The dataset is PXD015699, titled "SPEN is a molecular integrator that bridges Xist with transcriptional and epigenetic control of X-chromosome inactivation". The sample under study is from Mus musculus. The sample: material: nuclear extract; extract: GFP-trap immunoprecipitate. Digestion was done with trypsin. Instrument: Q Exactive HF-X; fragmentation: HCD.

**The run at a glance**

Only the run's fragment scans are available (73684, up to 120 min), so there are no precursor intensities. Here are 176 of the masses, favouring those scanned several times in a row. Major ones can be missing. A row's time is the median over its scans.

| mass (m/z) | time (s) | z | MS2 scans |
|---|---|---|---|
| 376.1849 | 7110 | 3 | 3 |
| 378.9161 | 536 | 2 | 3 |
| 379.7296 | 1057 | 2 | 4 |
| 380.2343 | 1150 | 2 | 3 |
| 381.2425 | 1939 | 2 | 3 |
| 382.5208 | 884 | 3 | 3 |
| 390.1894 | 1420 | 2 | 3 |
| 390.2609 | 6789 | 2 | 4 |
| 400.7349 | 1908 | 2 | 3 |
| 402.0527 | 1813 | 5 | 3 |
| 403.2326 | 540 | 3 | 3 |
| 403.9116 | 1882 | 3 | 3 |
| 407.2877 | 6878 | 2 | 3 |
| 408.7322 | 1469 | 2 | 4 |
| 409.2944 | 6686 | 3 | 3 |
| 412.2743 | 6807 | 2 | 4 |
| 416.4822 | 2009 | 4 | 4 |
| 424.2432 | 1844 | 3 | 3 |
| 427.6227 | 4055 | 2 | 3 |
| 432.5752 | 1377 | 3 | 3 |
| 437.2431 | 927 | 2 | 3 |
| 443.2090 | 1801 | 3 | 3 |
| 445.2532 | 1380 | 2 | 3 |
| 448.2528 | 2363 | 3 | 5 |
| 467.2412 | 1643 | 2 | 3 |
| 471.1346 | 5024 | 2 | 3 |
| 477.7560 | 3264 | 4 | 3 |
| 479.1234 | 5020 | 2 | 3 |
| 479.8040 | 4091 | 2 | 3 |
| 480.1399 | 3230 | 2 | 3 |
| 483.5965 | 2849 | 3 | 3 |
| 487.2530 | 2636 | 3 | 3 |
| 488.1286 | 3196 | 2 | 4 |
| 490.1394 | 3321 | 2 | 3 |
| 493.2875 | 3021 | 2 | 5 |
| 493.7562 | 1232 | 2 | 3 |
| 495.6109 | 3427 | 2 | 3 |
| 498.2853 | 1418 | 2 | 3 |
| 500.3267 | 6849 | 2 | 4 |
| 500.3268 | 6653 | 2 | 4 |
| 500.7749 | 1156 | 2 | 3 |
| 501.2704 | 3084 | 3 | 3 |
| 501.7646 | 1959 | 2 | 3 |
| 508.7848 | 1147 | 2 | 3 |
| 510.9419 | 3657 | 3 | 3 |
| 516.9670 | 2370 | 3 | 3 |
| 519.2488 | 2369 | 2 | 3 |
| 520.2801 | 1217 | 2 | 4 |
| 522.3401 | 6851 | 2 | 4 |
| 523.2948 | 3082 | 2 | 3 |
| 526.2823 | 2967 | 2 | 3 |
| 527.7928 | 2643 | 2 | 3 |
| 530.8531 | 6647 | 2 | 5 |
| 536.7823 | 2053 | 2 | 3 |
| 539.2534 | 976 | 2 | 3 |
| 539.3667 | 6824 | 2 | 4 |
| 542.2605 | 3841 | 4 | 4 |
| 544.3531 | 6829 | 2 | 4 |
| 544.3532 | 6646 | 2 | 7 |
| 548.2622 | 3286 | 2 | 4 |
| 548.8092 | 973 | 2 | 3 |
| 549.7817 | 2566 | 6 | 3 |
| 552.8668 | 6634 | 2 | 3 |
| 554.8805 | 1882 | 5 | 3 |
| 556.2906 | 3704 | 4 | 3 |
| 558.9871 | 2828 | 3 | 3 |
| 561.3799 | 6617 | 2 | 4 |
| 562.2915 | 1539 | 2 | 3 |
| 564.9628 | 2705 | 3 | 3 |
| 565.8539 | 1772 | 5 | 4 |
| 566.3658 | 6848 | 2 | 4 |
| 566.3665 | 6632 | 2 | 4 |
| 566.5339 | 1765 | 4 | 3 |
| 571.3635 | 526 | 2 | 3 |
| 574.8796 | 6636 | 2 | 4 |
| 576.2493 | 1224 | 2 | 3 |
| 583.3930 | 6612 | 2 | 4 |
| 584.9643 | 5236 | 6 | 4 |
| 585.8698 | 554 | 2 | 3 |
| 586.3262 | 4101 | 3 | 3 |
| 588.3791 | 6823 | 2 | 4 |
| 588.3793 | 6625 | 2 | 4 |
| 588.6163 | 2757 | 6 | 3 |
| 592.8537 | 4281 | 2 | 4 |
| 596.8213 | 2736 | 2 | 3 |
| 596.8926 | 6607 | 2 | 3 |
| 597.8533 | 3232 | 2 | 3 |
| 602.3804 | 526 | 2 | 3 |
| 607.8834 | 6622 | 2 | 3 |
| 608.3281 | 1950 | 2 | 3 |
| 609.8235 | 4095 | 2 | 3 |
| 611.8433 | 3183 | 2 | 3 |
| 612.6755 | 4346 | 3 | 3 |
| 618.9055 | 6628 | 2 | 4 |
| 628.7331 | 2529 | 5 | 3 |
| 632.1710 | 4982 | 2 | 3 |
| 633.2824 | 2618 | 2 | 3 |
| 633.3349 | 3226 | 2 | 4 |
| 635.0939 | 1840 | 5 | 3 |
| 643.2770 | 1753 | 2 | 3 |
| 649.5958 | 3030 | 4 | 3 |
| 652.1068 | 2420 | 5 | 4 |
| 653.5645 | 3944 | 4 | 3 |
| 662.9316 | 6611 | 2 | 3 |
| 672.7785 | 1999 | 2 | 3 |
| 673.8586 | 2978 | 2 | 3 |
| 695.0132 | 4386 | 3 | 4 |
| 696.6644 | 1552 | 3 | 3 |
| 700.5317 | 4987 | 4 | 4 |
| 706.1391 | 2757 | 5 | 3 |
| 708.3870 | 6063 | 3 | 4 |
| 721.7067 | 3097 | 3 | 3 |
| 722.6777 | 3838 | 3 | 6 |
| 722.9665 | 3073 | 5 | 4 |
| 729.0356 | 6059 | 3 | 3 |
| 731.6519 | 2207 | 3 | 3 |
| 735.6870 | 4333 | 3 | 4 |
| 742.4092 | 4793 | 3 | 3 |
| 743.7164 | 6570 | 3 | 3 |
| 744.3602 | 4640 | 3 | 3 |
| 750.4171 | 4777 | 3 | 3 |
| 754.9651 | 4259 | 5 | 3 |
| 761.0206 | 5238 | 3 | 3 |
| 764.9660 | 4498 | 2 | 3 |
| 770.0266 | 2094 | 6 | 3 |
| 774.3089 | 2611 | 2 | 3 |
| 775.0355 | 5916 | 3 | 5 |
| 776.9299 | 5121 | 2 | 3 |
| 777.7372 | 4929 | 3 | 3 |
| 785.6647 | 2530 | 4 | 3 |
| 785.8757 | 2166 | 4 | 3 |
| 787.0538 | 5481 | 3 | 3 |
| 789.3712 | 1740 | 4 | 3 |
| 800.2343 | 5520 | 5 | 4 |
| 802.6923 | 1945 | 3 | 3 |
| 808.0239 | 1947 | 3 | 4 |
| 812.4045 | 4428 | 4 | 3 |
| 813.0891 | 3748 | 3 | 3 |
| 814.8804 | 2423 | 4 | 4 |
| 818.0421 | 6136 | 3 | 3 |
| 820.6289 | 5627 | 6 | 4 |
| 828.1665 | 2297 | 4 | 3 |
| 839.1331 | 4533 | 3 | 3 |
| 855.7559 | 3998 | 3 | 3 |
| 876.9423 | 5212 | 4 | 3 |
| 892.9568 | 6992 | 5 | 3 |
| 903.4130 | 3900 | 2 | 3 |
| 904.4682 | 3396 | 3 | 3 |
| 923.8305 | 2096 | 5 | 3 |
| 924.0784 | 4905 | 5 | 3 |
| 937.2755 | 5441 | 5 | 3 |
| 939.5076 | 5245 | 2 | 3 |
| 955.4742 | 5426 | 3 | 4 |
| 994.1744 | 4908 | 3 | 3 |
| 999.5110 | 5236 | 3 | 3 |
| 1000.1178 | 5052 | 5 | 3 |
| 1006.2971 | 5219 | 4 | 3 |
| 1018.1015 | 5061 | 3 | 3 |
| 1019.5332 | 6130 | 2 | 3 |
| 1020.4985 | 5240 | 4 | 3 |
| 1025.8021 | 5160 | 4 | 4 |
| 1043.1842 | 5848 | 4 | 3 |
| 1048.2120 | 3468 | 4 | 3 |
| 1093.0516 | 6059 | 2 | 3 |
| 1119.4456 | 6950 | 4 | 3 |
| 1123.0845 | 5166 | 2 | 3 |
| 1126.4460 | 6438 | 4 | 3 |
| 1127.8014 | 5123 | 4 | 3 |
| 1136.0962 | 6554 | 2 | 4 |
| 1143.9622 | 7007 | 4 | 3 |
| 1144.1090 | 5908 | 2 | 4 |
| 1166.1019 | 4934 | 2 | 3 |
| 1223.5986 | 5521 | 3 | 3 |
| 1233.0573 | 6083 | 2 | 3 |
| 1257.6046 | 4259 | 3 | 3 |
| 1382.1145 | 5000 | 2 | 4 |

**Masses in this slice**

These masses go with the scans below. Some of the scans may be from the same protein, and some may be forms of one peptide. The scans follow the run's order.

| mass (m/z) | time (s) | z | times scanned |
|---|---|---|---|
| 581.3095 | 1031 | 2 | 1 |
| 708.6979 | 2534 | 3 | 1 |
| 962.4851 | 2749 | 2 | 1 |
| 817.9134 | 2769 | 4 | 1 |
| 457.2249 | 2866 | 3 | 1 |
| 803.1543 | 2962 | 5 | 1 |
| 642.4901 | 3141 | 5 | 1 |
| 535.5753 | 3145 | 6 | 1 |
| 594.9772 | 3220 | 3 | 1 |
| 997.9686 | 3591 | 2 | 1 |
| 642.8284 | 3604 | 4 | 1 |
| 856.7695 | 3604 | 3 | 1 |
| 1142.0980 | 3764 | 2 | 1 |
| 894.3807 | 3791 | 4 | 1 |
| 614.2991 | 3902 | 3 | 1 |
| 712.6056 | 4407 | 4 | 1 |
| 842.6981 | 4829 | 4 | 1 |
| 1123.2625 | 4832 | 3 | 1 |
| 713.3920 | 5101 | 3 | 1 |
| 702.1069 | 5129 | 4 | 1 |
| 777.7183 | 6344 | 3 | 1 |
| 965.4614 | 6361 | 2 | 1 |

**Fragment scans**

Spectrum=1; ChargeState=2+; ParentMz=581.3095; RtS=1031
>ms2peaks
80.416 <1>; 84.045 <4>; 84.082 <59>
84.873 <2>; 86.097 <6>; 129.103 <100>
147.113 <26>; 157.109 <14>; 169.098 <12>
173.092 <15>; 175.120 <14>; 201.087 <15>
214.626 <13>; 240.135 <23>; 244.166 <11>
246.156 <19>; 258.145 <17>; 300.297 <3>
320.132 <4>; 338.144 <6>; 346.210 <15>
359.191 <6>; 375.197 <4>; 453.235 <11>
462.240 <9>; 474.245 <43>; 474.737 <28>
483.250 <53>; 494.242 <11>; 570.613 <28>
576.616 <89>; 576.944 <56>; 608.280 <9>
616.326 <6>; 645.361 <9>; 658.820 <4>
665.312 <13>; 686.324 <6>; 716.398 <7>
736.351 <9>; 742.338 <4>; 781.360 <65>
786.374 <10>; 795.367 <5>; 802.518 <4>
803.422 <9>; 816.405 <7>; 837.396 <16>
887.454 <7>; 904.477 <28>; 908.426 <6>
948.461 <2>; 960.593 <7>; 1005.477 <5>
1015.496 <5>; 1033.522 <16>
Annotation: 147.113 is y1 | 346.210 is y3 | 645.361 is y6 | 716.398 is y7 | 803.422 is y8 | 904.477 is y9 | 1033.522 is y10 | 258.145 is b2 | 359.191 is b3 | 616.326 is b6 | 816.405 is b8 | 887.454 is b9 | 1015.496 is b10 | 129.103 is y1-H2O | 240.135 is b2-H2O | 84.045 is imm(E-H2O) | 84.082 is imm(K-NH3)
Ranking: {"KETSAVAEAQK": "99%"}
From: N-alpha-acetyltransferase 35, NatC auxiliary subunit (Naa35, Q6PHQ8)

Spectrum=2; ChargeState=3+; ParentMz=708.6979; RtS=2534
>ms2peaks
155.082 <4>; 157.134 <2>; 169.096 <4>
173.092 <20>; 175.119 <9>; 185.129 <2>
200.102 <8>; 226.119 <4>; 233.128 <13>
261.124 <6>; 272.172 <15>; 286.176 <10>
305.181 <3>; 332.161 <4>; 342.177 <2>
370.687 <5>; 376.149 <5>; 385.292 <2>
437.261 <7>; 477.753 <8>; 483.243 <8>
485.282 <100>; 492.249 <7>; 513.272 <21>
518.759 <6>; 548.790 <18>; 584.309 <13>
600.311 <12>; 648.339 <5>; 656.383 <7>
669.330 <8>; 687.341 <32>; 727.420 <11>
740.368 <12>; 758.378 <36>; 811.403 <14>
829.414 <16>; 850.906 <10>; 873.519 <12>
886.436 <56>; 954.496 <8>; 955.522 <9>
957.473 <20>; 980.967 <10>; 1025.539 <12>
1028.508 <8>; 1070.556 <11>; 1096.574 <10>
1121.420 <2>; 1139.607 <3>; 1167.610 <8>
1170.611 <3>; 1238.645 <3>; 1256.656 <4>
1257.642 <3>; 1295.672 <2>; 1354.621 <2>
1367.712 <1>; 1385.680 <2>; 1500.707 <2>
Annotation: 175.119 is y1 | 485.282 is y5 | 600.311 is y6 | 687.341 is y7 | 758.378 is y8 | 829.414 is y9 | 886.436 is y10 | 957.473 is y11 | 1028.508 is y12 | 173.092 is b2 | 286.176 is b3 | 954.496 is b10 | 477.753 is b10 2+ | 1025.539 is b11 | 513.272 is b11 2+ | 1096.574 is b12 | 548.790 is b12 2+ | 1167.610 is b13 | 584.309 is b13 2+ | 1238.645 is b14 | 1295.672 is b15 | 648.339 is b15 2+ | 669.330 is y7-H2O | 740.368 is y8-H2O | 370.687 is y8-H2O 2+ | 811.403 is y9-H2O | 155.082 is b2-H2O | 157.134 is internal-AL-CO | 169.096 is internal-PA | 185.129 is internal-AL | 200.102 is internal-AAG
Ranking: {"TALPGRSEAAAAAAGAASDPAAAR": "99%"}
From: N-alpha-acetyltransferase 30 (Naa30, Q8CES0)
Apparently also in the isolation window: KKKPDYLPYAEDESVDDLAQQKPR, charge 4, m/z 709.11; its peaks: 272.172 is y2 | 385.292 is b3 | 656.383 is y5 | 727.420 is y6 | 873.519 is b7 | 1070.556 is y9 | 1256.656 is y11

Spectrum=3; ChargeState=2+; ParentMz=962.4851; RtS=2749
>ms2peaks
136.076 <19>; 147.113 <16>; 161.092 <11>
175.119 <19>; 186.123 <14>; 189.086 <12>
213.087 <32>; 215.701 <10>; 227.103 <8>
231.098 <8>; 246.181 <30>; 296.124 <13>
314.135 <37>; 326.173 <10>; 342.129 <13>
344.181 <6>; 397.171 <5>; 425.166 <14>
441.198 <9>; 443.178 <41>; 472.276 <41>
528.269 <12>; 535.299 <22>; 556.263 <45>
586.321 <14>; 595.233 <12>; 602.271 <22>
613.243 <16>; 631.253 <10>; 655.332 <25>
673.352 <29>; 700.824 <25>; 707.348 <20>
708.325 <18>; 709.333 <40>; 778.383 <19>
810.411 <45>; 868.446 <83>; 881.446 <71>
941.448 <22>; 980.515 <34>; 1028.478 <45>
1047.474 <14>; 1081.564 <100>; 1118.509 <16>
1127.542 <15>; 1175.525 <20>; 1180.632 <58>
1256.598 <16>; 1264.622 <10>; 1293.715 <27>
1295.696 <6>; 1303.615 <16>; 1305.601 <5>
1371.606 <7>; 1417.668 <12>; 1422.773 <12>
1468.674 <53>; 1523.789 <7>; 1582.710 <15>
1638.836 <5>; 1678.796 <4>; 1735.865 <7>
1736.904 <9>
Annotation: 147.113 is y1 | 246.181 is y2 | 472.276 is y4 | 586.321 is y5 | 673.352 is y6 | 810.411 is y7 | 881.446 is y8 | 980.515 is y9 | 1081.564 is y10 | 1180.632 is y11 | 1293.715 is y12 | 1638.836 is y15 | 868.446 is y16 2+ | 189.086 is b2 | 631.253 is b6 | 1678.796 is b16 | 613.243 is b6-H2O | 161.092 is a2 | 213.087 is internal-PD | 227.103 is internal-PE | 231.098 is internal-TE | 296.124 is internal-TPD-H2O | 314.135 is internal-TPD | 326.173 is internal-PEV | 344.181 is internal-TEL | 443.178 is internal-PDTE | 556.263 is internal-PDTEL | 655.332 is internal-PDTELV
Ranking: {"STPDTELVTVAHSNPEVK": "99%"}
From: Cyclin-dependent kinase 12 (Cdk12, Q14AX6)

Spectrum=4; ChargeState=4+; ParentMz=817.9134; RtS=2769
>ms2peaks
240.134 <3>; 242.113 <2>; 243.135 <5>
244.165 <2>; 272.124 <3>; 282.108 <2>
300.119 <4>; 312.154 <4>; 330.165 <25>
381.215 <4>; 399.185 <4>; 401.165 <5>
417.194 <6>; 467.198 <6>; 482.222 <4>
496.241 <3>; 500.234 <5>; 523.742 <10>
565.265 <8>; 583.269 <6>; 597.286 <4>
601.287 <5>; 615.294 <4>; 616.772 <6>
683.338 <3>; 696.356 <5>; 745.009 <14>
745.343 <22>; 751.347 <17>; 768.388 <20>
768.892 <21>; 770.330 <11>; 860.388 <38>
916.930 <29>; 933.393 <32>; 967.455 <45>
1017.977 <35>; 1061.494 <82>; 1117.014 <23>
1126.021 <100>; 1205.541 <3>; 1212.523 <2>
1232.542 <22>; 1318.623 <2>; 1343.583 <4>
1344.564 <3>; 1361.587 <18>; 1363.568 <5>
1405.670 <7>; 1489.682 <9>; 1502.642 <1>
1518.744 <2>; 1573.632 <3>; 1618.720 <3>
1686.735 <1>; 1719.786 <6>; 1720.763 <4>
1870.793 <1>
Annotation: no ion series assigned
Ranking: unassigned

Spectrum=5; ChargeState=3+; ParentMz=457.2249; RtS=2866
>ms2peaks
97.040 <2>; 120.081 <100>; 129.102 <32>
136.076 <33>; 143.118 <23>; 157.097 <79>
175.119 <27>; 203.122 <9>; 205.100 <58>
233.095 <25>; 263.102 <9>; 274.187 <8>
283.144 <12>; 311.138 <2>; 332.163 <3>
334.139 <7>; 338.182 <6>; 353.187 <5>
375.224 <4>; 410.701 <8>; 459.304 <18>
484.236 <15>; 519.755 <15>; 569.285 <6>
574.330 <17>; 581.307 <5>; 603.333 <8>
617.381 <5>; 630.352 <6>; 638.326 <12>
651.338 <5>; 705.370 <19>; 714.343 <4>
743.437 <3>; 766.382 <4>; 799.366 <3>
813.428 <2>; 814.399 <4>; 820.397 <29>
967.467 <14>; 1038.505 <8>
Annotation: 175.119 is y1 | 274.187 is y2 | 459.304 is y4 | 574.330 is y5 | 705.370 is y6 | 353.187 is y6 2+ | 820.397 is y7 | 410.701 is y7 2+ | 967.467 is y8 | 484.236 is y8 2+ | 1038.505 is y9 | 519.755 is y9 2+ | 569.285 is y10 2+ | 233.095 is b2 | 332.163 is b3 | 205.100 is a2 | 263.102 is internal-FD | 334.139 is internal-AFD | 120.081 is imm(F)
Ranking: {"TMVAFDMDGKVR": "99%"}
From: N-alpha-acetyltransferase 35, NatC auxiliary subunit (Naa35, Q6PHQ8)

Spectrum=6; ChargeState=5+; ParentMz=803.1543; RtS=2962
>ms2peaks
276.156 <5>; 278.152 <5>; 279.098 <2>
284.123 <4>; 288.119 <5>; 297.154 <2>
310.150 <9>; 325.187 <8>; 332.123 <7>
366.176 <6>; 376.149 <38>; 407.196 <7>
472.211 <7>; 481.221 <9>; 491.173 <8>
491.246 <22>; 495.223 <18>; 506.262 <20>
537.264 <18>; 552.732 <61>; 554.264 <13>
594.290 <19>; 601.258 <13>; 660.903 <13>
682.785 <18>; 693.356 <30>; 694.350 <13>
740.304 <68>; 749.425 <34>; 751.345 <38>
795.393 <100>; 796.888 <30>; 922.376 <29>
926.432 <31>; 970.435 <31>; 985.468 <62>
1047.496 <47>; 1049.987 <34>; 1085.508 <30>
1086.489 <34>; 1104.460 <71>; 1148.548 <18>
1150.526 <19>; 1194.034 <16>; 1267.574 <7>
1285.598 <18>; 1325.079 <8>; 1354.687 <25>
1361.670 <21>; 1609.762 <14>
Annotation: 276.156 is y2 | 491.246 is y4 | 1047.496 is y9 | 1148.548 is y10 | 1285.598 is y11 | 1609.762 is y14 | 537.264 is y14 3+ | 985.468 is y17 2+ | 1049.987 is y18 2+ | 1085.508 is y19 2+ | 310.150 is b3 | 495.223 is b9 2+ | 1104.460 is b10 | 552.732 is b10 2+ | 601.258 is b11 2+ | 682.785 is b12 2+ | 740.304 is b13 2+ | 1267.574 is y11-H2O | 796.888 is y14-NH3 2+ | 926.432 is y16-NH3 2+ | 279.098 is internal-YD | 288.119 is internal-SEA | 325.187 is internal-PQV | 376.149 is internal-YDP | 491.173 is internal-DPYD
Ranking: {"THAKDGESYDPYDFSEAETQMPQVHTPKTDDSQEK": "90%"}
From: DNA replication licensing factor MCM3 (Mcm3, P25206)

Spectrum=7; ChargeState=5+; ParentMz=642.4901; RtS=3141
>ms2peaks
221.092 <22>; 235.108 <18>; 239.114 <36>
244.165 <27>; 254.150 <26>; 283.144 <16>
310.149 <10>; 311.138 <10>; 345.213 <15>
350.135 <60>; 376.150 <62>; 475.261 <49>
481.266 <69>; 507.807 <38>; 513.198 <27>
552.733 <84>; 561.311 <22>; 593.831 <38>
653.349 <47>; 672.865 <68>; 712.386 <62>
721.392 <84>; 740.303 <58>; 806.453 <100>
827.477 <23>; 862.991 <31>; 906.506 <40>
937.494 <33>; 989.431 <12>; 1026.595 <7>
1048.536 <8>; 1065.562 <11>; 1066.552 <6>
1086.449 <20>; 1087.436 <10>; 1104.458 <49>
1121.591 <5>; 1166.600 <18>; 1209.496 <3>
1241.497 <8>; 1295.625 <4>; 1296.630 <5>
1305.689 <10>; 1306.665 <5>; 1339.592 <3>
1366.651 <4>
Against scan 6, the neutral mass is about 803.32 Da lighter. The peaks in common include scan 6's b3, b10, b10 2+ and b13 2+. Moved by the same mass: that scan's y14 to 806.453 (y7 here).
Annotation: 244.165 is y2 | 345.213 is y3 | 806.453 is y7 | 937.494 is y8 | 1065.562 is y9 | 1166.600 is y10 | 1295.625 is y11 | 239.114 is b2 | 310.149 is b3 | 989.431 is b9 | 1104.458 is b10 | 552.733 is b10 2+ | 740.303 is b13 2+ | 1048.536 is y9-NH3 | 1086.449 is b10-H2O | 1087.436 is b10-NH3 | 1241.497 is b22-H2O 2+ | 350.135 is internal-DFS | 376.150 is internal-YDP | 513.198 is internal-YDFS | 1296.630 is y11 isotope
Ranking: {"THAKDGESYDPYDFSEAETQMPQVHTPK": "90%"}
From: DNA replication licensing factor MCM3 (Mcm3, P25206)

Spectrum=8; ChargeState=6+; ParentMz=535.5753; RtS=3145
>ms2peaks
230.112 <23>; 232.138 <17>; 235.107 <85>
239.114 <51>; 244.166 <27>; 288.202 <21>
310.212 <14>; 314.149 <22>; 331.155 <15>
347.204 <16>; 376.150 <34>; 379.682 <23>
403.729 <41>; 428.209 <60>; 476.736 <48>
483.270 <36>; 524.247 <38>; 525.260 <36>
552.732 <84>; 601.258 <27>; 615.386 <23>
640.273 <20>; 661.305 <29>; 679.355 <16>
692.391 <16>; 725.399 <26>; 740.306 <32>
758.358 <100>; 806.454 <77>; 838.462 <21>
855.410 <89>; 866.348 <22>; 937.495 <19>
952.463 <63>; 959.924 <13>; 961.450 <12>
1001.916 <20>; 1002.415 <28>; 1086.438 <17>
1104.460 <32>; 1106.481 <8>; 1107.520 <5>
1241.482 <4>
The same neutral mass as scan 7, at another charge and at about the same time. Recurring here: scan 7's b2, b10, b10 2+, b13 2+, y2, y7 and y8.
Annotation: 244.166 is y2 | 806.454 is y7 | 403.729 is y7 2+ | 937.495 is y8 | 239.114 is b2 | 1104.460 is b10 | 552.732 is b10 2+ | 601.258 is b11 2+ | 740.306 is b13 2+ | 376.150 is internal-YDP
Ranking: {"THAKDGESYDPYDFSEAETQMPQVHTPK": "90%"}
From: DNA replication licensing factor MCM3 (Mcm3, P25206)

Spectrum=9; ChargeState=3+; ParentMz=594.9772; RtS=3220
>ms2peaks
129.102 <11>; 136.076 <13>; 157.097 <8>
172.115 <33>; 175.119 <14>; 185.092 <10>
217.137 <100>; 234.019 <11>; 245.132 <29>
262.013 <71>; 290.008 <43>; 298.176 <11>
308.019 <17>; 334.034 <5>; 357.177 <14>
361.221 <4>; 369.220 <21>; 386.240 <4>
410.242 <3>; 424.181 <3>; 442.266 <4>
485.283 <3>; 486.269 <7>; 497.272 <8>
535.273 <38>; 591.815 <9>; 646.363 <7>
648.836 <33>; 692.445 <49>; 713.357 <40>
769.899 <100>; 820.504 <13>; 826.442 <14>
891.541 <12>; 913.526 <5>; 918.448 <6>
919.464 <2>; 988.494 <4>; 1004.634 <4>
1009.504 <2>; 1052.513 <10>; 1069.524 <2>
Annotation: 175.119 is y1 | 361.221 is y3 | 646.363 is y5 | 535.273 is y9 2+ | 591.815 is y10 2+ | 648.836 is y11 2+ | 713.357 is y12 2+ | 769.899 is y13 2+ | 826.442 is y14 2+ | 245.132 is b2 | 1052.513 is y9-NH3 | 217.137 is a2 | 357.177 is internal-LEN | 424.181 is internal-PNPD
Ranking: {"MILENIPNPDREVSR": "99%"}
From: N-alpha-acetyltransferase 35, NatC auxiliary subunit (Naa35, Q6PHQ8)
Apparently also in the isolation window: SPLAQPILPPR, charge 2, m/z 594.86; its peaks: 185.092 is b2 | 298.176 is b3 | 497.272 is b5 | 692.445 is y6 | 820.504 is y7 | 891.541 is y8

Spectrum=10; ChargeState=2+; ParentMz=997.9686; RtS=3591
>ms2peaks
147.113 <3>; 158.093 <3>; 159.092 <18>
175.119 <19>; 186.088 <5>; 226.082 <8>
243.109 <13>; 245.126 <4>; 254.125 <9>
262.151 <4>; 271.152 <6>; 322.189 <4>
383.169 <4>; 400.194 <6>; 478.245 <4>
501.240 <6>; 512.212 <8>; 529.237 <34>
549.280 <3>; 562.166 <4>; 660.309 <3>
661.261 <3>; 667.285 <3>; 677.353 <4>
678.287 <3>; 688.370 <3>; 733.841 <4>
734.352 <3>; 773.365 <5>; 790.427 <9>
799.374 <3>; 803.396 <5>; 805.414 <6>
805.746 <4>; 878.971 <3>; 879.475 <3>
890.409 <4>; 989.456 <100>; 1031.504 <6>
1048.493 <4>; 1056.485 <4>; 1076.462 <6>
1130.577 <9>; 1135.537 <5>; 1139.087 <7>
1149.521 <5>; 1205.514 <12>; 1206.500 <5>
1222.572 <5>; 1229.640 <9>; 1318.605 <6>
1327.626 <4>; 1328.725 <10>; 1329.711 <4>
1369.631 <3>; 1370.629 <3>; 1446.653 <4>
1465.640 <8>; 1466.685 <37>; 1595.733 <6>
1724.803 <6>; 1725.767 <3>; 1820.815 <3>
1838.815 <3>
Annotation: 175.119 is y1 | 262.151 is y2 | 478.245 is y4 | 549.280 is y5 | 677.353 is y6 | 790.427 is y7 | 1048.493 is y9 | 1135.537 is y10 | 1222.572 is y11 | 1369.631 is y12 | 1466.685 is y13 | 733.841 is y13 2+ | 1595.733 is y14 | 1724.803 is y15 | 271.152 is b2 | 400.194 is b3 | 529.237 is b4 | 773.365 is b6 | 1076.462 is b9 | 1205.514 is b10 | 1318.605 is b11 | 1446.653 is b12 | 1820.815 is b16 | 158.093 is y1-NH3 | 245.126 is y2-NH3 | 660.309 is y6-NH3 | 254.125 is b2-NH3 | 383.169 is b3-NH3 | 512.212 is b4-NH3 | 501.240 is a4 | 989.456 is p-NH3 2+ | 1370.629 is y12 isotope
Ranking: {"NREEPFSSEEIQACLSR": "99%"}
From: DNA replication licensing factor MCM3 (Mcm3, P25206)

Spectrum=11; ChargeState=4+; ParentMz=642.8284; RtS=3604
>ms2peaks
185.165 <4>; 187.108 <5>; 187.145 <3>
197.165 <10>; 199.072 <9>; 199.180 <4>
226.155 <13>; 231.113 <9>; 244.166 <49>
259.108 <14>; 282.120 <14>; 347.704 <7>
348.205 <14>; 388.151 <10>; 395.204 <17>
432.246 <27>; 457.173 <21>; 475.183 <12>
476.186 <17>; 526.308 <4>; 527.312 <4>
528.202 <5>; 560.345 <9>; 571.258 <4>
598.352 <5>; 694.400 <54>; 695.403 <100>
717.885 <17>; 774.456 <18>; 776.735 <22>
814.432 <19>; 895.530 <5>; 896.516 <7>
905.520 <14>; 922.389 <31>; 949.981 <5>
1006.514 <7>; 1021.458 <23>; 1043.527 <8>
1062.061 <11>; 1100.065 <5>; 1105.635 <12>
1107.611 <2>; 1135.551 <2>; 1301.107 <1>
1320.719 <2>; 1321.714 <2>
Annotation: 432.246 is y4 | 560.345 is y5 | 905.520 is y8 | 1105.635 is y10 | 1320.719 is y12 | 717.885 is y13 2+ | 282.120 is b3 | 395.204 is b4 | 922.389 is b9 | 1021.458 is b10 | 348.205 is internal-HLP | 1321.714 is y12 isotope
Ranking: {"GSHLPEADDVINSQSLMTLKPTSK": "90%"}
From: Flap endonuclease GEN homolog 1 (Gen1, Q8BMI4)

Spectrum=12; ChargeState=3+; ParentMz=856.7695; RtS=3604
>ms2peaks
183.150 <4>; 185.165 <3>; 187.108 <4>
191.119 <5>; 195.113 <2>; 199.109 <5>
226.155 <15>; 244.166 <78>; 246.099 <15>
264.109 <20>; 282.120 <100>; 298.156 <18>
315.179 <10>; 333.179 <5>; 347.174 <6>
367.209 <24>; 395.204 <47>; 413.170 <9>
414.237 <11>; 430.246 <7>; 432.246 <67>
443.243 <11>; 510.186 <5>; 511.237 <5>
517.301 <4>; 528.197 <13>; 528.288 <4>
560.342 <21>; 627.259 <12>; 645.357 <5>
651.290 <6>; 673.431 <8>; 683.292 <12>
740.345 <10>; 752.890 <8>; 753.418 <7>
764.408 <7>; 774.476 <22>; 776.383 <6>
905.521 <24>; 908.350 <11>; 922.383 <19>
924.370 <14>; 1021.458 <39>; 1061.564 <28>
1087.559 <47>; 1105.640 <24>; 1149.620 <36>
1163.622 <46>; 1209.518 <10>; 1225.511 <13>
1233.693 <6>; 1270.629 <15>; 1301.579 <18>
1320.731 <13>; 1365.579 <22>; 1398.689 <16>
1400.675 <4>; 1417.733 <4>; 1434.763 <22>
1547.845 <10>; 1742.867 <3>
Same neutral mass as scan 11, in a different charge state and at about the same time. Recurring here: scan 11's b4, b9, b10, y4, y5, y8, y10 and y12.
Annotation: 432.246 is y4 | 560.342 is y5 | 673.431 is y6 | 774.476 is y7 | 905.521 is y8 | 1105.640 is y10 | 1233.693 is y11 | 1320.731 is y12 | 1434.763 is y13 | 1547.845 is y14 | 1087.559 is y20 2+ | 282.120 is b3 | 395.204 is b4 | 922.383 is b9 | 1021.458 is b10 | 511.237 is b10 2+ | 414.237 is y4-H2O | 1417.733 is y13-NH3 | 264.109 is b3-H2O | 367.209 is a4 | 199.109 is internal-PT | 226.155 is internal-KP | 413.170 is internal-PEAD | 528.197 is internal-PEADD
Ranking: {"GSHLPEADDVINSQSLMTLKPTSK": "99%"}
From: Flap endonuclease GEN homolog 1 (Gen1, Q8BMI4)
Apparently also in the isolation window: WKQYEAYVQALEGK, charge 2, m/z 856.94; its peaks: 333.179 is y3 | 443.243 is b3 | 517.301 is y5 | 645.357 is y6 | 1270.629 is y11 | 1398.689 is y12

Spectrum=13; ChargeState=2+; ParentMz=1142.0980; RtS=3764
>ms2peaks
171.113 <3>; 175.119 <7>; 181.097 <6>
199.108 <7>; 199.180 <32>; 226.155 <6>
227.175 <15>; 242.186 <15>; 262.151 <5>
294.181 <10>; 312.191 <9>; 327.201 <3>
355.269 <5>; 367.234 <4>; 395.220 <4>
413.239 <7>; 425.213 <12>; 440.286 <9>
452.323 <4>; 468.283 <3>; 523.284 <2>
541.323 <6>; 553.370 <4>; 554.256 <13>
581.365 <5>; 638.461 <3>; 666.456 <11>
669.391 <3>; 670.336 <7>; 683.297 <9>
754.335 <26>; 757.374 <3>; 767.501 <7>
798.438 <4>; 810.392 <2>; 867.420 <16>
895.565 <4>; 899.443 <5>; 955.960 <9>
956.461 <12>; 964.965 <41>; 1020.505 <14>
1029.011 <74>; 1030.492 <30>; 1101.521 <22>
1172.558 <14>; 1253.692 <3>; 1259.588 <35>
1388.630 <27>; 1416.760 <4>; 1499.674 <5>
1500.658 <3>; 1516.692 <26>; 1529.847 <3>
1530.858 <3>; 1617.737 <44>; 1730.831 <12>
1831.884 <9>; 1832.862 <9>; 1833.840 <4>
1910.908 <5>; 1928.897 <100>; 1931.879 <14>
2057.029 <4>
Annotation: 175.119 is y1 | 262.151 is y2 | 425.213 is y3 | 554.256 is y4 | 683.297 is y5 | 754.335 is y6 | 867.420 is y7 | 1030.492 is y8 | 1101.521 is y9 | 1172.558 is y10 | 1259.588 is y11 | 1388.630 is y12 | 1516.692 is y13 | 1617.737 is y14 | 1730.831 is y15 | 1831.884 is y16 | 964.965 is y17 2+ | 2057.029 is y18 | 1029.011 is y18 2+ | 227.175 is b2 | 355.269 is b3 | 452.323 is b4 | 553.370 is b5 | 666.456 is b6 | 767.501 is b7 | 895.565 is b8 | 1416.760 is b13 | 1529.847 is b14 | 1499.674 is y13-NH3 | 1910.908 is y17-H2O | 955.960 is y17-H2O 2+ | 1020.505 is y18-NH3 2+ | 199.180 is a2 | 638.461 is a6 | 171.113 is internal-PT-CO | 181.097 is internal-PT-H2O | 199.108 is internal-PT | 226.155 is internal-KP | 242.186 is internal-IK | 294.181 is internal-PTL-H2O | 312.191 is internal-PTL | 327.201 is internal-KPT | 413.239 is internal-PTLT | 440.286 is internal-IKPT | 670.336 is internal-PTLTQE | 956.461 is y17-H2O 2+ isotope | 1530.858 is b14 isotope
Ranking: {"IIKPTLTQESAAYIAEEYSR": "99%"}
From: DNA replication licensing factor MCM3 (Mcm3, P25206)

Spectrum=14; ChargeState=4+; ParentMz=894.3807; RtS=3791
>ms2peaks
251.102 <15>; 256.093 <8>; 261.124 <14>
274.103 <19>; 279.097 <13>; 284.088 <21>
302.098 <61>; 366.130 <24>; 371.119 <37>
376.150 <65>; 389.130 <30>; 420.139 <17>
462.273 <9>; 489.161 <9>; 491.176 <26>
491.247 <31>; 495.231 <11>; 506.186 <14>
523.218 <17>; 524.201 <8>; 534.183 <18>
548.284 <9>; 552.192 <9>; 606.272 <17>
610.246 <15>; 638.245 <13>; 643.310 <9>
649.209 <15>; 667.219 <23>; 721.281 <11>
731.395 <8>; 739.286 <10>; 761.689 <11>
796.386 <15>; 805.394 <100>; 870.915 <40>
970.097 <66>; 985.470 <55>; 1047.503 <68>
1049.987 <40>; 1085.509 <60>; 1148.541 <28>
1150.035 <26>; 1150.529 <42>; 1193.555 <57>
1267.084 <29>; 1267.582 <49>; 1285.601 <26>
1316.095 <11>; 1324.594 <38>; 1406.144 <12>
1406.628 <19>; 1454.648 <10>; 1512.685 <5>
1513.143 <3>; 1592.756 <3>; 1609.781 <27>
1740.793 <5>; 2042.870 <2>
Against scan 6, this peptide measures about 437.24 Da lighter. Recurring here: scan 6's y4, y9, y10, y11, y14, y17 2+, y18 2+ and y19 2+. Shifted by that mass: scan 6's b10 to 667.219 (b6 here).
Annotation: 491.247 is y4 | 606.272 is y5 | 1047.503 is y9 | 1148.541 is y10 | 1285.601 is y11 | 643.310 is y11 2+ | 1609.781 is y14 | 805.394 is y14 2+ | 870.915 is y15 2+ | 985.470 is y17 2+ | 1049.987 is y18 2+ | 1085.509 is y19 2+ | 1150.035 is y20 2+ | 1193.555 is y21 2+ | 1267.084 is y22 2+ | 1324.594 is y23 2+ | 1406.144 is y24 2+ | 1454.648 is y25 2+ | 970.097 is y25 3+ | 302.098 is b3 | 389.130 is b4 | 552.192 is b5 | 667.219 is b6 | 1267.582 is y11-H2O | 1592.756 is y14-NH3 | 796.386 is y14-H2O 2+ | 1316.095 is y23-NH3 2+ | 284.088 is b3-H2O | 371.119 is b4-H2O | 534.183 is b5-H2O | 649.209 is b6-H2O | 274.103 is a3 | 524.201 is a5 | 251.102 is internal-SY | 261.124 is internal-PY | 279.097 is internal-YD | 366.130 is internal-SYD | 376.150 is internal-YDP | 491.176 is internal-DPYD | 523.218 is internal-PYDF | 610.246 is internal-PYDFS | 1150.529 is y20 2+ isotope
Ranking: {"DGESYDPYDFSEAETQMPQVHTPKTDDSQEK": "99%"}
From: DNA replication licensing factor MCM3 (Mcm3, P25206)

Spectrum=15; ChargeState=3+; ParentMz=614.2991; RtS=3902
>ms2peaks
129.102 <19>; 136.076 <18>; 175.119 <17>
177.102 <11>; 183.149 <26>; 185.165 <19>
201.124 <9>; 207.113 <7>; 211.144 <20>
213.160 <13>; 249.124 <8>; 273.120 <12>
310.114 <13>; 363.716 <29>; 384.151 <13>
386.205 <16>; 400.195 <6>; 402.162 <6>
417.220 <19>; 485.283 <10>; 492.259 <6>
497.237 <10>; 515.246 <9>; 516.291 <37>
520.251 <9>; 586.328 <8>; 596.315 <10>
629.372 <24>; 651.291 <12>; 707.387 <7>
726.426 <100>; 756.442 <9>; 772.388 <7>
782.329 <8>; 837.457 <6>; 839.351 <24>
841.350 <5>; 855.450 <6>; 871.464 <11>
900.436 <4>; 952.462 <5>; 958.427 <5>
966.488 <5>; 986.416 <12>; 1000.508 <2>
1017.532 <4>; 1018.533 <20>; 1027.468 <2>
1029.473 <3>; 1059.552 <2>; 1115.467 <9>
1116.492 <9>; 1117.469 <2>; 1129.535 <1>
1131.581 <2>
Annotation: 175.119 is y1 | 417.220 is y3 | 516.291 is y4 | 629.372 is y5 | 726.426 is y6 | 363.716 is y6 2+ | 1059.552 is y9 | 310.114 is b3 | 520.251 is b5 | 651.291 is b6 | 782.329 is b7 | 839.351 is b8 | 986.416 is b9 | 1115.467 is b10 | 400.195 is y3-NH3 | 837.457 is y7-H2O | 492.259 is a5 | 958.427 is a9 | 183.149 is internal-PI-CO | 185.165 is internal-LV-CO | 211.144 is internal-PI | 213.160 is internal-LV
Ranking: {"GDHPIMMGFEPLVNQR": "99%"}
From: N-alpha-acetyltransferase 35, NatC auxiliary subunit (Naa35, Q6PHQ8)

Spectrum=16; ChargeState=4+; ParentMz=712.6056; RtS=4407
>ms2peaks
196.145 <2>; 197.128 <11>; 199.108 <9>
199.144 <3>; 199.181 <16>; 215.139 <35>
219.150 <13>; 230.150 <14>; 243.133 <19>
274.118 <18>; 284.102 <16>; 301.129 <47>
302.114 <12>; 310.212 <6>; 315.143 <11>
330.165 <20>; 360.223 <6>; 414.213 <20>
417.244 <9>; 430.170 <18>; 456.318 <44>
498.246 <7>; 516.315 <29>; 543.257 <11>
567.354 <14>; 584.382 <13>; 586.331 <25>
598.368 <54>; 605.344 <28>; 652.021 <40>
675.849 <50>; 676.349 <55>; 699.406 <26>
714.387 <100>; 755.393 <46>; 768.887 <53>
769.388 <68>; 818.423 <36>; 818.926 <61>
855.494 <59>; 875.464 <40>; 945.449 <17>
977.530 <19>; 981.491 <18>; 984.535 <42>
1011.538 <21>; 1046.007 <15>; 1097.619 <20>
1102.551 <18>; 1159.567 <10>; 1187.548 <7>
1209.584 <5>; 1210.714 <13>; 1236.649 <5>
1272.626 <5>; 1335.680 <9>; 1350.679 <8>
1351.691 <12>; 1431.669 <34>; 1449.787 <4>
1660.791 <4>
Annotation: 1187.548 is y11 | 1431.669 is y13 | 1660.791 is y15 | 981.491 is y18 2+ | 1046.007 is y19 2+ | 1102.551 is y20 2+ | 215.139 is b2 | 330.165 is b3 | 197.128 is b2-H2O
Ranking: {"TLDWQLETSITKPFDECGGTTHVLR": "90%"}
From: Protein HIRA (Hira, Q61666)
Apparently also in the isolation window: YHIEVNRVPAGNWVLIEGVDQPIVK, charge 4, m/z 712.14; its peaks: 301.129 is b2 | 414.213 is b3 | 456.318 is y4 | 543.257 is b4 | 699.406 is y6 | 855.494 is y8 | 984.535 is y9 | 1011.538 is b8 | 1097.619 is y10 | 1236.649 is b11

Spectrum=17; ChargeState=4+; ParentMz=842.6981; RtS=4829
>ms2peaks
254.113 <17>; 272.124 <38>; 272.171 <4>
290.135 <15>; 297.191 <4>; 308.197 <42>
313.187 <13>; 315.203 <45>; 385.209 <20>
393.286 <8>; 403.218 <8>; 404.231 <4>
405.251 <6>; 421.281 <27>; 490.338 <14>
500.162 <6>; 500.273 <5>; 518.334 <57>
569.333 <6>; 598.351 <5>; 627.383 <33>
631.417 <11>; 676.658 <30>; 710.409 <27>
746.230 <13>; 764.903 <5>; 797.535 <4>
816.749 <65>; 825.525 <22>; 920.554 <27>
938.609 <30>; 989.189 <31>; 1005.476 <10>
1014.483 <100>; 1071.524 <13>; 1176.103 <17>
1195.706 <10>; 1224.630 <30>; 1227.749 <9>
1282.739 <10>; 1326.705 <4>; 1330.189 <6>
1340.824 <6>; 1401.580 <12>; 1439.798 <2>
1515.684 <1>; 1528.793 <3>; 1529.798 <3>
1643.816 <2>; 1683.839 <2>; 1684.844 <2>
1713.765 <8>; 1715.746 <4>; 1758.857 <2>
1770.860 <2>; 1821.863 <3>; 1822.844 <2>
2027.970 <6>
Annotation: 315.203 is y3 | 627.383 is y6 | 1195.706 is y11 | 598.351 is y11 2+ | 1282.739 is y12 | 1528.793 is y14 | 764.903 is y14 2+ | 1643.816 is y15 | 1758.857 is y16 | 2027.970 is y19 | 1014.483 is y19 2+ | 676.658 is y19 3+ | 1176.103 is y22 2+ | 1224.630 is y23 2+ | 816.749 is y23 3+ | 989.189 is y28 3+ | 290.135 is b3 | 403.218 is b4 | 500.273 is b5 | 710.409 is b7 | 920.554 is b9 | 1227.749 is b12 | 1340.824 is b13 | 297.191 is y3-H2O | 1005.476 is y19-H2O 2+ | 272.124 is b3-H2O | 385.209 is b4-H2O | 308.197 is internal-LPP | 313.187 is internal-SPK | 405.251 is internal-PPLP | 421.281 is internal-LPPL | 500.162 is internal-PGDDD | 518.334 is internal-PPLPL | 569.333 is internal-PKETL | 631.417 is internal-PLPPLL | 1529.798 is y14 isotope
Ranking: {"TSTLPPLPLPPLLPGDDDMDSPKETLPSKPAK": "90%"}
From: Cyclin-dependent kinase 12 (Cdk12, Q14AX6)

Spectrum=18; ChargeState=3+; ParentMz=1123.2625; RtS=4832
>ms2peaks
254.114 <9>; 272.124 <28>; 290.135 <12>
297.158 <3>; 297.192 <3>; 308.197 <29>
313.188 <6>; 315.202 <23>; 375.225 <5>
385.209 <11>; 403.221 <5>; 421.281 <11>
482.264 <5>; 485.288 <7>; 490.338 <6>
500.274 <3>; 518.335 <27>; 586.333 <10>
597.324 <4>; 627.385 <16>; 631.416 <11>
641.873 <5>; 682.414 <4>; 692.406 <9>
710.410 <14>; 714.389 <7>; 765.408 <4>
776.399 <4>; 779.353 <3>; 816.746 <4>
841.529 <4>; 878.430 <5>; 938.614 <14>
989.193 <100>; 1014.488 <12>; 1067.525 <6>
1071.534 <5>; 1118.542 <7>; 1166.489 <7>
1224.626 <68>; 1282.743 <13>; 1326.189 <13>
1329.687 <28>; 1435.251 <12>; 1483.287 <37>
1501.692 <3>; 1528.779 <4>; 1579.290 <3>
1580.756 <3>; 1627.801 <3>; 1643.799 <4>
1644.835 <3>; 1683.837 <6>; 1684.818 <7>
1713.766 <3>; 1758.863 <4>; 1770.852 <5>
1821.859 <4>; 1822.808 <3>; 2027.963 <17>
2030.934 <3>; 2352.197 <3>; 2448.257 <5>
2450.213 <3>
The same neutral mass as scan 17, at another charge and at about the same time. Recurring here: scan 17's b7, y3, y6, y12, y16, y19, y19 2+ and y23 2+.
Annotation: 315.202 is y3 | 627.385 is y6 | 841.529 is y8 | 1282.743 is y12 | 641.873 is y12 2+ | 1758.863 is y16 | 2027.963 is y19 | 1014.488 is y19 2+ | 2448.257 is y23 | 1224.626 is y23 2+ | 1329.687 is y25 2+ | 1483.287 is y28 2+ | 290.135 is b3 | 403.221 is b4 | 500.274 is b5 | 597.324 is b6 | 710.410 is b7 | 297.192 is y3-H2O | 272.124 is b3-H2O | 385.209 is b4-H2O | 482.264 is b5-H2O | 692.406 is b7-H2O | 375.225 is a4 | 682.414 is a7 | 308.197 is internal-LPP | 313.188 is internal-SPK | 421.281 is internal-LPPL | 518.335 is internal-PPLPL | 631.416 is internal-PLPPLL
Ranking: {"TSTLPPLPLPPLLPGDDDMDSPKETLPSKPAK": "90%"}
From: Cyclin-dependent kinase 12 (Cdk12, Q14AX6)

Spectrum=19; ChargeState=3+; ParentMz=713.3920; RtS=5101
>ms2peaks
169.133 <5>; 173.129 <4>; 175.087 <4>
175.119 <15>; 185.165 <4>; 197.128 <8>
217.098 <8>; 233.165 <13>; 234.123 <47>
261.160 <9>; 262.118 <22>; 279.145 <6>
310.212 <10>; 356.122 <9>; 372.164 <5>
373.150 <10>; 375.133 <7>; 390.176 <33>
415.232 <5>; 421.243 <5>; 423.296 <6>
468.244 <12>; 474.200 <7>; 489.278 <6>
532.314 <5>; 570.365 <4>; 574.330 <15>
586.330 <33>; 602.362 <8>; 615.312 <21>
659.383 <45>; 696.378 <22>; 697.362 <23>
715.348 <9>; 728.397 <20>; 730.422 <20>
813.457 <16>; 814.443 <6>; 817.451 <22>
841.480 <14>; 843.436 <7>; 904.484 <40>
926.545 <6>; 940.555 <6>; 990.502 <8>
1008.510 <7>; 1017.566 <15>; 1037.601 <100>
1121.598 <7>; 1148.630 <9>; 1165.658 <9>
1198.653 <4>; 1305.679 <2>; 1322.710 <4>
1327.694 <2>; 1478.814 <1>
Annotation: 175.119 is y1 | 602.362 is y5 | 659.383 is y6 | 730.422 is y7 | 817.451 is y8 | 904.484 is y9 | 1017.566 is y10 | 261.160 is b2 | 532.314 is b5 | 1008.510 is b10 | 1121.598 is b11 | 415.232 is b4-H2O | 843.436 is b9-H2O | 990.502 is b10-H2O | 233.165 is a2
Ranking: {"FLTAVQGGSFILSSAGSQLVR": "75%"}

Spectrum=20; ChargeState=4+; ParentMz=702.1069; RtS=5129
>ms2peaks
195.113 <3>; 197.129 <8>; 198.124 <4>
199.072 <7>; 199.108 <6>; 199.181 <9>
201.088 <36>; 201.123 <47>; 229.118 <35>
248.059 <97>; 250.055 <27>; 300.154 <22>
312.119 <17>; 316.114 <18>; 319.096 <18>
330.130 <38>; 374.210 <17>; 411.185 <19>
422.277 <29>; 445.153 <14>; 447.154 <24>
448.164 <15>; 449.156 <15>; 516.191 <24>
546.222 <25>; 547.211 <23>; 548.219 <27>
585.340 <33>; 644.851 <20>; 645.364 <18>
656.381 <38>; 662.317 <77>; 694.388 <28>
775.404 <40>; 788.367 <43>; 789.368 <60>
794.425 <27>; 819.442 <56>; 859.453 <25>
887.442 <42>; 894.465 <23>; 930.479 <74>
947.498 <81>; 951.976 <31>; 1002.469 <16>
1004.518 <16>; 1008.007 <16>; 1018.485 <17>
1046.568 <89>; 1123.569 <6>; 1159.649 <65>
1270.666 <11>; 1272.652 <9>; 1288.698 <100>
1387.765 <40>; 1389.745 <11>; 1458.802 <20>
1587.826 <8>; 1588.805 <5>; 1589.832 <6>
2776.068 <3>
Annotation: 422.277 is y3 | 585.340 is y4 | 656.381 is y5 | 819.442 is y6 | 947.498 is y7 | 1046.568 is y8 | 1159.649 is y9 | 1288.698 is y10 | 644.851 is y10 2+ | 1387.765 is y11 | 694.388 is y11 2+ | 1458.802 is y12 | 794.425 is y13 2+ | 894.465 is y15 2+ | 951.976 is y16 2+ | 662.317 is b6 | 775.404 is b7 | 1018.485 is b9 | 930.479 is y7-NH3 | 201.088 is internal-AE | 201.123 is internal-TV | 229.118 is internal-DL | 300.154 is internal-EAV | 312.119 is internal-AEE-H2O | 316.114 is internal-DAE | 330.130 is internal-AEE
Ranking: {"MSKTVDLQDAEEAVELVQYAYFKK": "99%"}
From: DNA replication licensing factor MCM3 (Mcm3, P25206)

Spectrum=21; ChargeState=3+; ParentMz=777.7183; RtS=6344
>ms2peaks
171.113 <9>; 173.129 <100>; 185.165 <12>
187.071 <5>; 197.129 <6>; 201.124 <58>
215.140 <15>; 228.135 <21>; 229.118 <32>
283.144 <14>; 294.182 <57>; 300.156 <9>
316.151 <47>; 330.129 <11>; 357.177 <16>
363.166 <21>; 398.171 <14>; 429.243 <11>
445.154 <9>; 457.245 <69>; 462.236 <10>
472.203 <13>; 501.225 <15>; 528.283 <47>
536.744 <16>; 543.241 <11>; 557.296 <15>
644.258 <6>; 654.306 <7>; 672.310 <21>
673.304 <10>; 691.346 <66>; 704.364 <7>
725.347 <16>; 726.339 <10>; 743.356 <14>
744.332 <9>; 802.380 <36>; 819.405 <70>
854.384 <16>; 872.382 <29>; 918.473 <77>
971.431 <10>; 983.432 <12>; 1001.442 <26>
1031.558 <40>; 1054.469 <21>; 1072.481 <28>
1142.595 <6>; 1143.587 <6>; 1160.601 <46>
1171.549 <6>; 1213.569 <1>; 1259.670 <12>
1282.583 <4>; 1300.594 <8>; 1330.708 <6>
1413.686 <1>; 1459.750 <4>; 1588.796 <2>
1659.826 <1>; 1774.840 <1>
Annotation: 294.182 is y2 | 457.245 is y3 | 528.283 is y4 | 691.346 is y5 | 819.405 is y6 | 918.473 is y7 | 1031.558 is y8 | 1160.601 is y9 | 1259.670 is y10 | 1330.708 is y11 | 1459.750 is y12 | 1588.796 is y13 | 1659.826 is y14 | 201.124 is b2 | 316.151 is b3 | 557.296 is b5 | 743.356 is b7 | 1001.442 is b9 | 1072.481 is b10 | 1171.549 is b11 | 1300.594 is b12 | 1413.686 is b13 | 802.380 is y6-NH3 | 1142.595 is y9-H2O | 654.306 is b6-H2O | 725.347 is b7-H2O | 854.384 is b8-H2O | 983.432 is b9-H2O | 1054.469 is b10-H2O | 1282.583 is b12-H2O | 173.129 is a2 | 171.113 is internal-AV | 187.071 is internal-DA | 228.135 is internal-VQ | 229.118 is internal-DL | 300.156 is internal-EAV | 330.129 is internal-AEE | 357.177 is internal-DLQ | 363.166 is internal-QYA | 398.171 is internal-YAY | 445.154 is internal-DAEE | 462.236 is internal-VQYA | 472.203 is internal-DLQD
Ranking: {"TVDLQDAEEAVELVQYAYFK": "99%"}
From: DNA replication licensing factor MCM3 (Mcm3, P25206)

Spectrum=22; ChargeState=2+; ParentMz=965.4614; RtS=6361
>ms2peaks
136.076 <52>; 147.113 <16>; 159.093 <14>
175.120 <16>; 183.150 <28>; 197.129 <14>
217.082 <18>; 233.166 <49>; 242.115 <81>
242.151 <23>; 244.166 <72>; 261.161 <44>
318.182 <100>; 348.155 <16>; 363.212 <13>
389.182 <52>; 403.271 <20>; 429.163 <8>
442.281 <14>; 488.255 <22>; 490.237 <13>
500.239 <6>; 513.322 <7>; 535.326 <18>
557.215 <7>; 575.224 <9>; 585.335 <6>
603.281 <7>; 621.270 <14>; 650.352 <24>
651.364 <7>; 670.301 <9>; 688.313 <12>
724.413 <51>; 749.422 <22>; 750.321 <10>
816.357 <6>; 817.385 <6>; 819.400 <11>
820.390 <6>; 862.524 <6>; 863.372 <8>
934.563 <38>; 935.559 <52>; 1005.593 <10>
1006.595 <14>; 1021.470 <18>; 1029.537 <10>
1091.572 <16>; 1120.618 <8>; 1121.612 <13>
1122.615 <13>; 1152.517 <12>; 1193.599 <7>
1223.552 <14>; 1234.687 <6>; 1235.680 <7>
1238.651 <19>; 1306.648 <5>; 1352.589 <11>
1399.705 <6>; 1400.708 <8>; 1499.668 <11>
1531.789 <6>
Annotation: 147.113 is y1 | 244.166 is y2 | 490.237 is y4 | 621.270 is y5 | 750.321 is y6 | 1021.470 is y9 | 1152.517 is y10 | 1223.552 is y11 | 1352.589 is y12 | 1499.668 is y13 | 261.161 is b2 | 318.182 is b3 | 603.281 is y11-H2O 2+ | 233.166 is a2 | 348.155 is internal-FEA
Ranking: {"LFGLFEAMSAIEMMDPK": "99%"}
From: N-alpha-acetyltransferase 35, NatC auxiliary subunit (Naa35, Q6PHQ8)

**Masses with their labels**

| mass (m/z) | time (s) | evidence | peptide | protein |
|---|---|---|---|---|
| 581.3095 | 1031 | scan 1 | KETSAVAEAQK | Naa35 |
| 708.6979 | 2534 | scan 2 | TALPGRSEAAAAAAGAASDPAAAR | Naa30 |
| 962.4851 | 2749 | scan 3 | STPDTELVTVAHSNPEVK | Cdk12 |
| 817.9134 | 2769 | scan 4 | unknown | - |
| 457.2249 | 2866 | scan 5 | TMVAFDMDGKVR | Naa35 |
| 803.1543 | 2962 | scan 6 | THAKDGESYDPYDFSEAETQMPQVHTPKTDDSQEK | Mcm3 |
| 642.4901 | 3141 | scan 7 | THAKDGESYDPYDFSEAETQMPQVHTPK | Mcm3 |
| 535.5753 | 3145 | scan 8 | THAKDGESYDPYDFSEAETQMPQVHTPK | Mcm3 |
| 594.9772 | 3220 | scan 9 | MILENIPNPDREVSR | Naa35 |
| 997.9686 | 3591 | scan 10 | NREEPFSSEEIQACLSR | Mcm3 |
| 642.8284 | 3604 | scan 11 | GSHLPEADDVINSQSLMTLKPTSK | Gen1 |
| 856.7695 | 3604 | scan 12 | GSHLPEADDVINSQSLMTLKPTSK | Gen1 |
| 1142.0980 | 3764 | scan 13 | IIKPTLTQESAAYIAEEYSR | Mcm3 |
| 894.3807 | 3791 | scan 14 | DGESYDPYDFSEAETQMPQVHTPKTDDSQEK | Mcm3 |
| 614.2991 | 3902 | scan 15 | GDHPIMMGFEPLVNQR | Naa35 |
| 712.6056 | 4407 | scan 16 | TLDWQLETSITKPFDECGGTTHVLR | Hira |
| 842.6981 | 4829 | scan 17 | TSTLPPLPLPPLLPGDDDMDSPKETLPSKPAK | Cdk12 |
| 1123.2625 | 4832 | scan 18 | TSTLPPLPLPPLLPGDDDMDSPKETLPSKPAK | Cdk12 |
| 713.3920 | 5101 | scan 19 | FLTAVQGGSFILSSAGSQLVR (uncertain) | - |
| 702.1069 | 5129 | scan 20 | MSKTVDLQDAEEAVELVQYAYFKK | Mcm3 |
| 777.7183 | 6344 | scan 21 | TVDLQDAEEAVELVQYAYFK | Mcm3 |
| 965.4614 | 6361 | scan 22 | LFGLFEAMSAIEMMDPK | Naa35 |

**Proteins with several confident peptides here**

- Scans 1, 5, 9, 15 and 22: 5 peptides of N-alpha-acetyltransferase 35, NatC auxiliary subunit (Naa35, Q6PHQ8). These scans cover residues 53-69, 253-263, 292-307, 592-603 and 668-682 of its 725 residues.
- Scans 3, 17 and 18: 2 peptides of Cyclin-dependent kinase 12 (Cdk12, Q14AX6). These scans cover residues 453-470 and 620-651 of its 1484 residues.
- Scans 6, 7, 8, 10, 13, 14, 20 and 21: 7 peptides of DNA replication licensing factor MCM3 (Mcm3, P25206). These scans cover residues 577-596, 633-656, 694-728 and 779-795 of its 812 residues.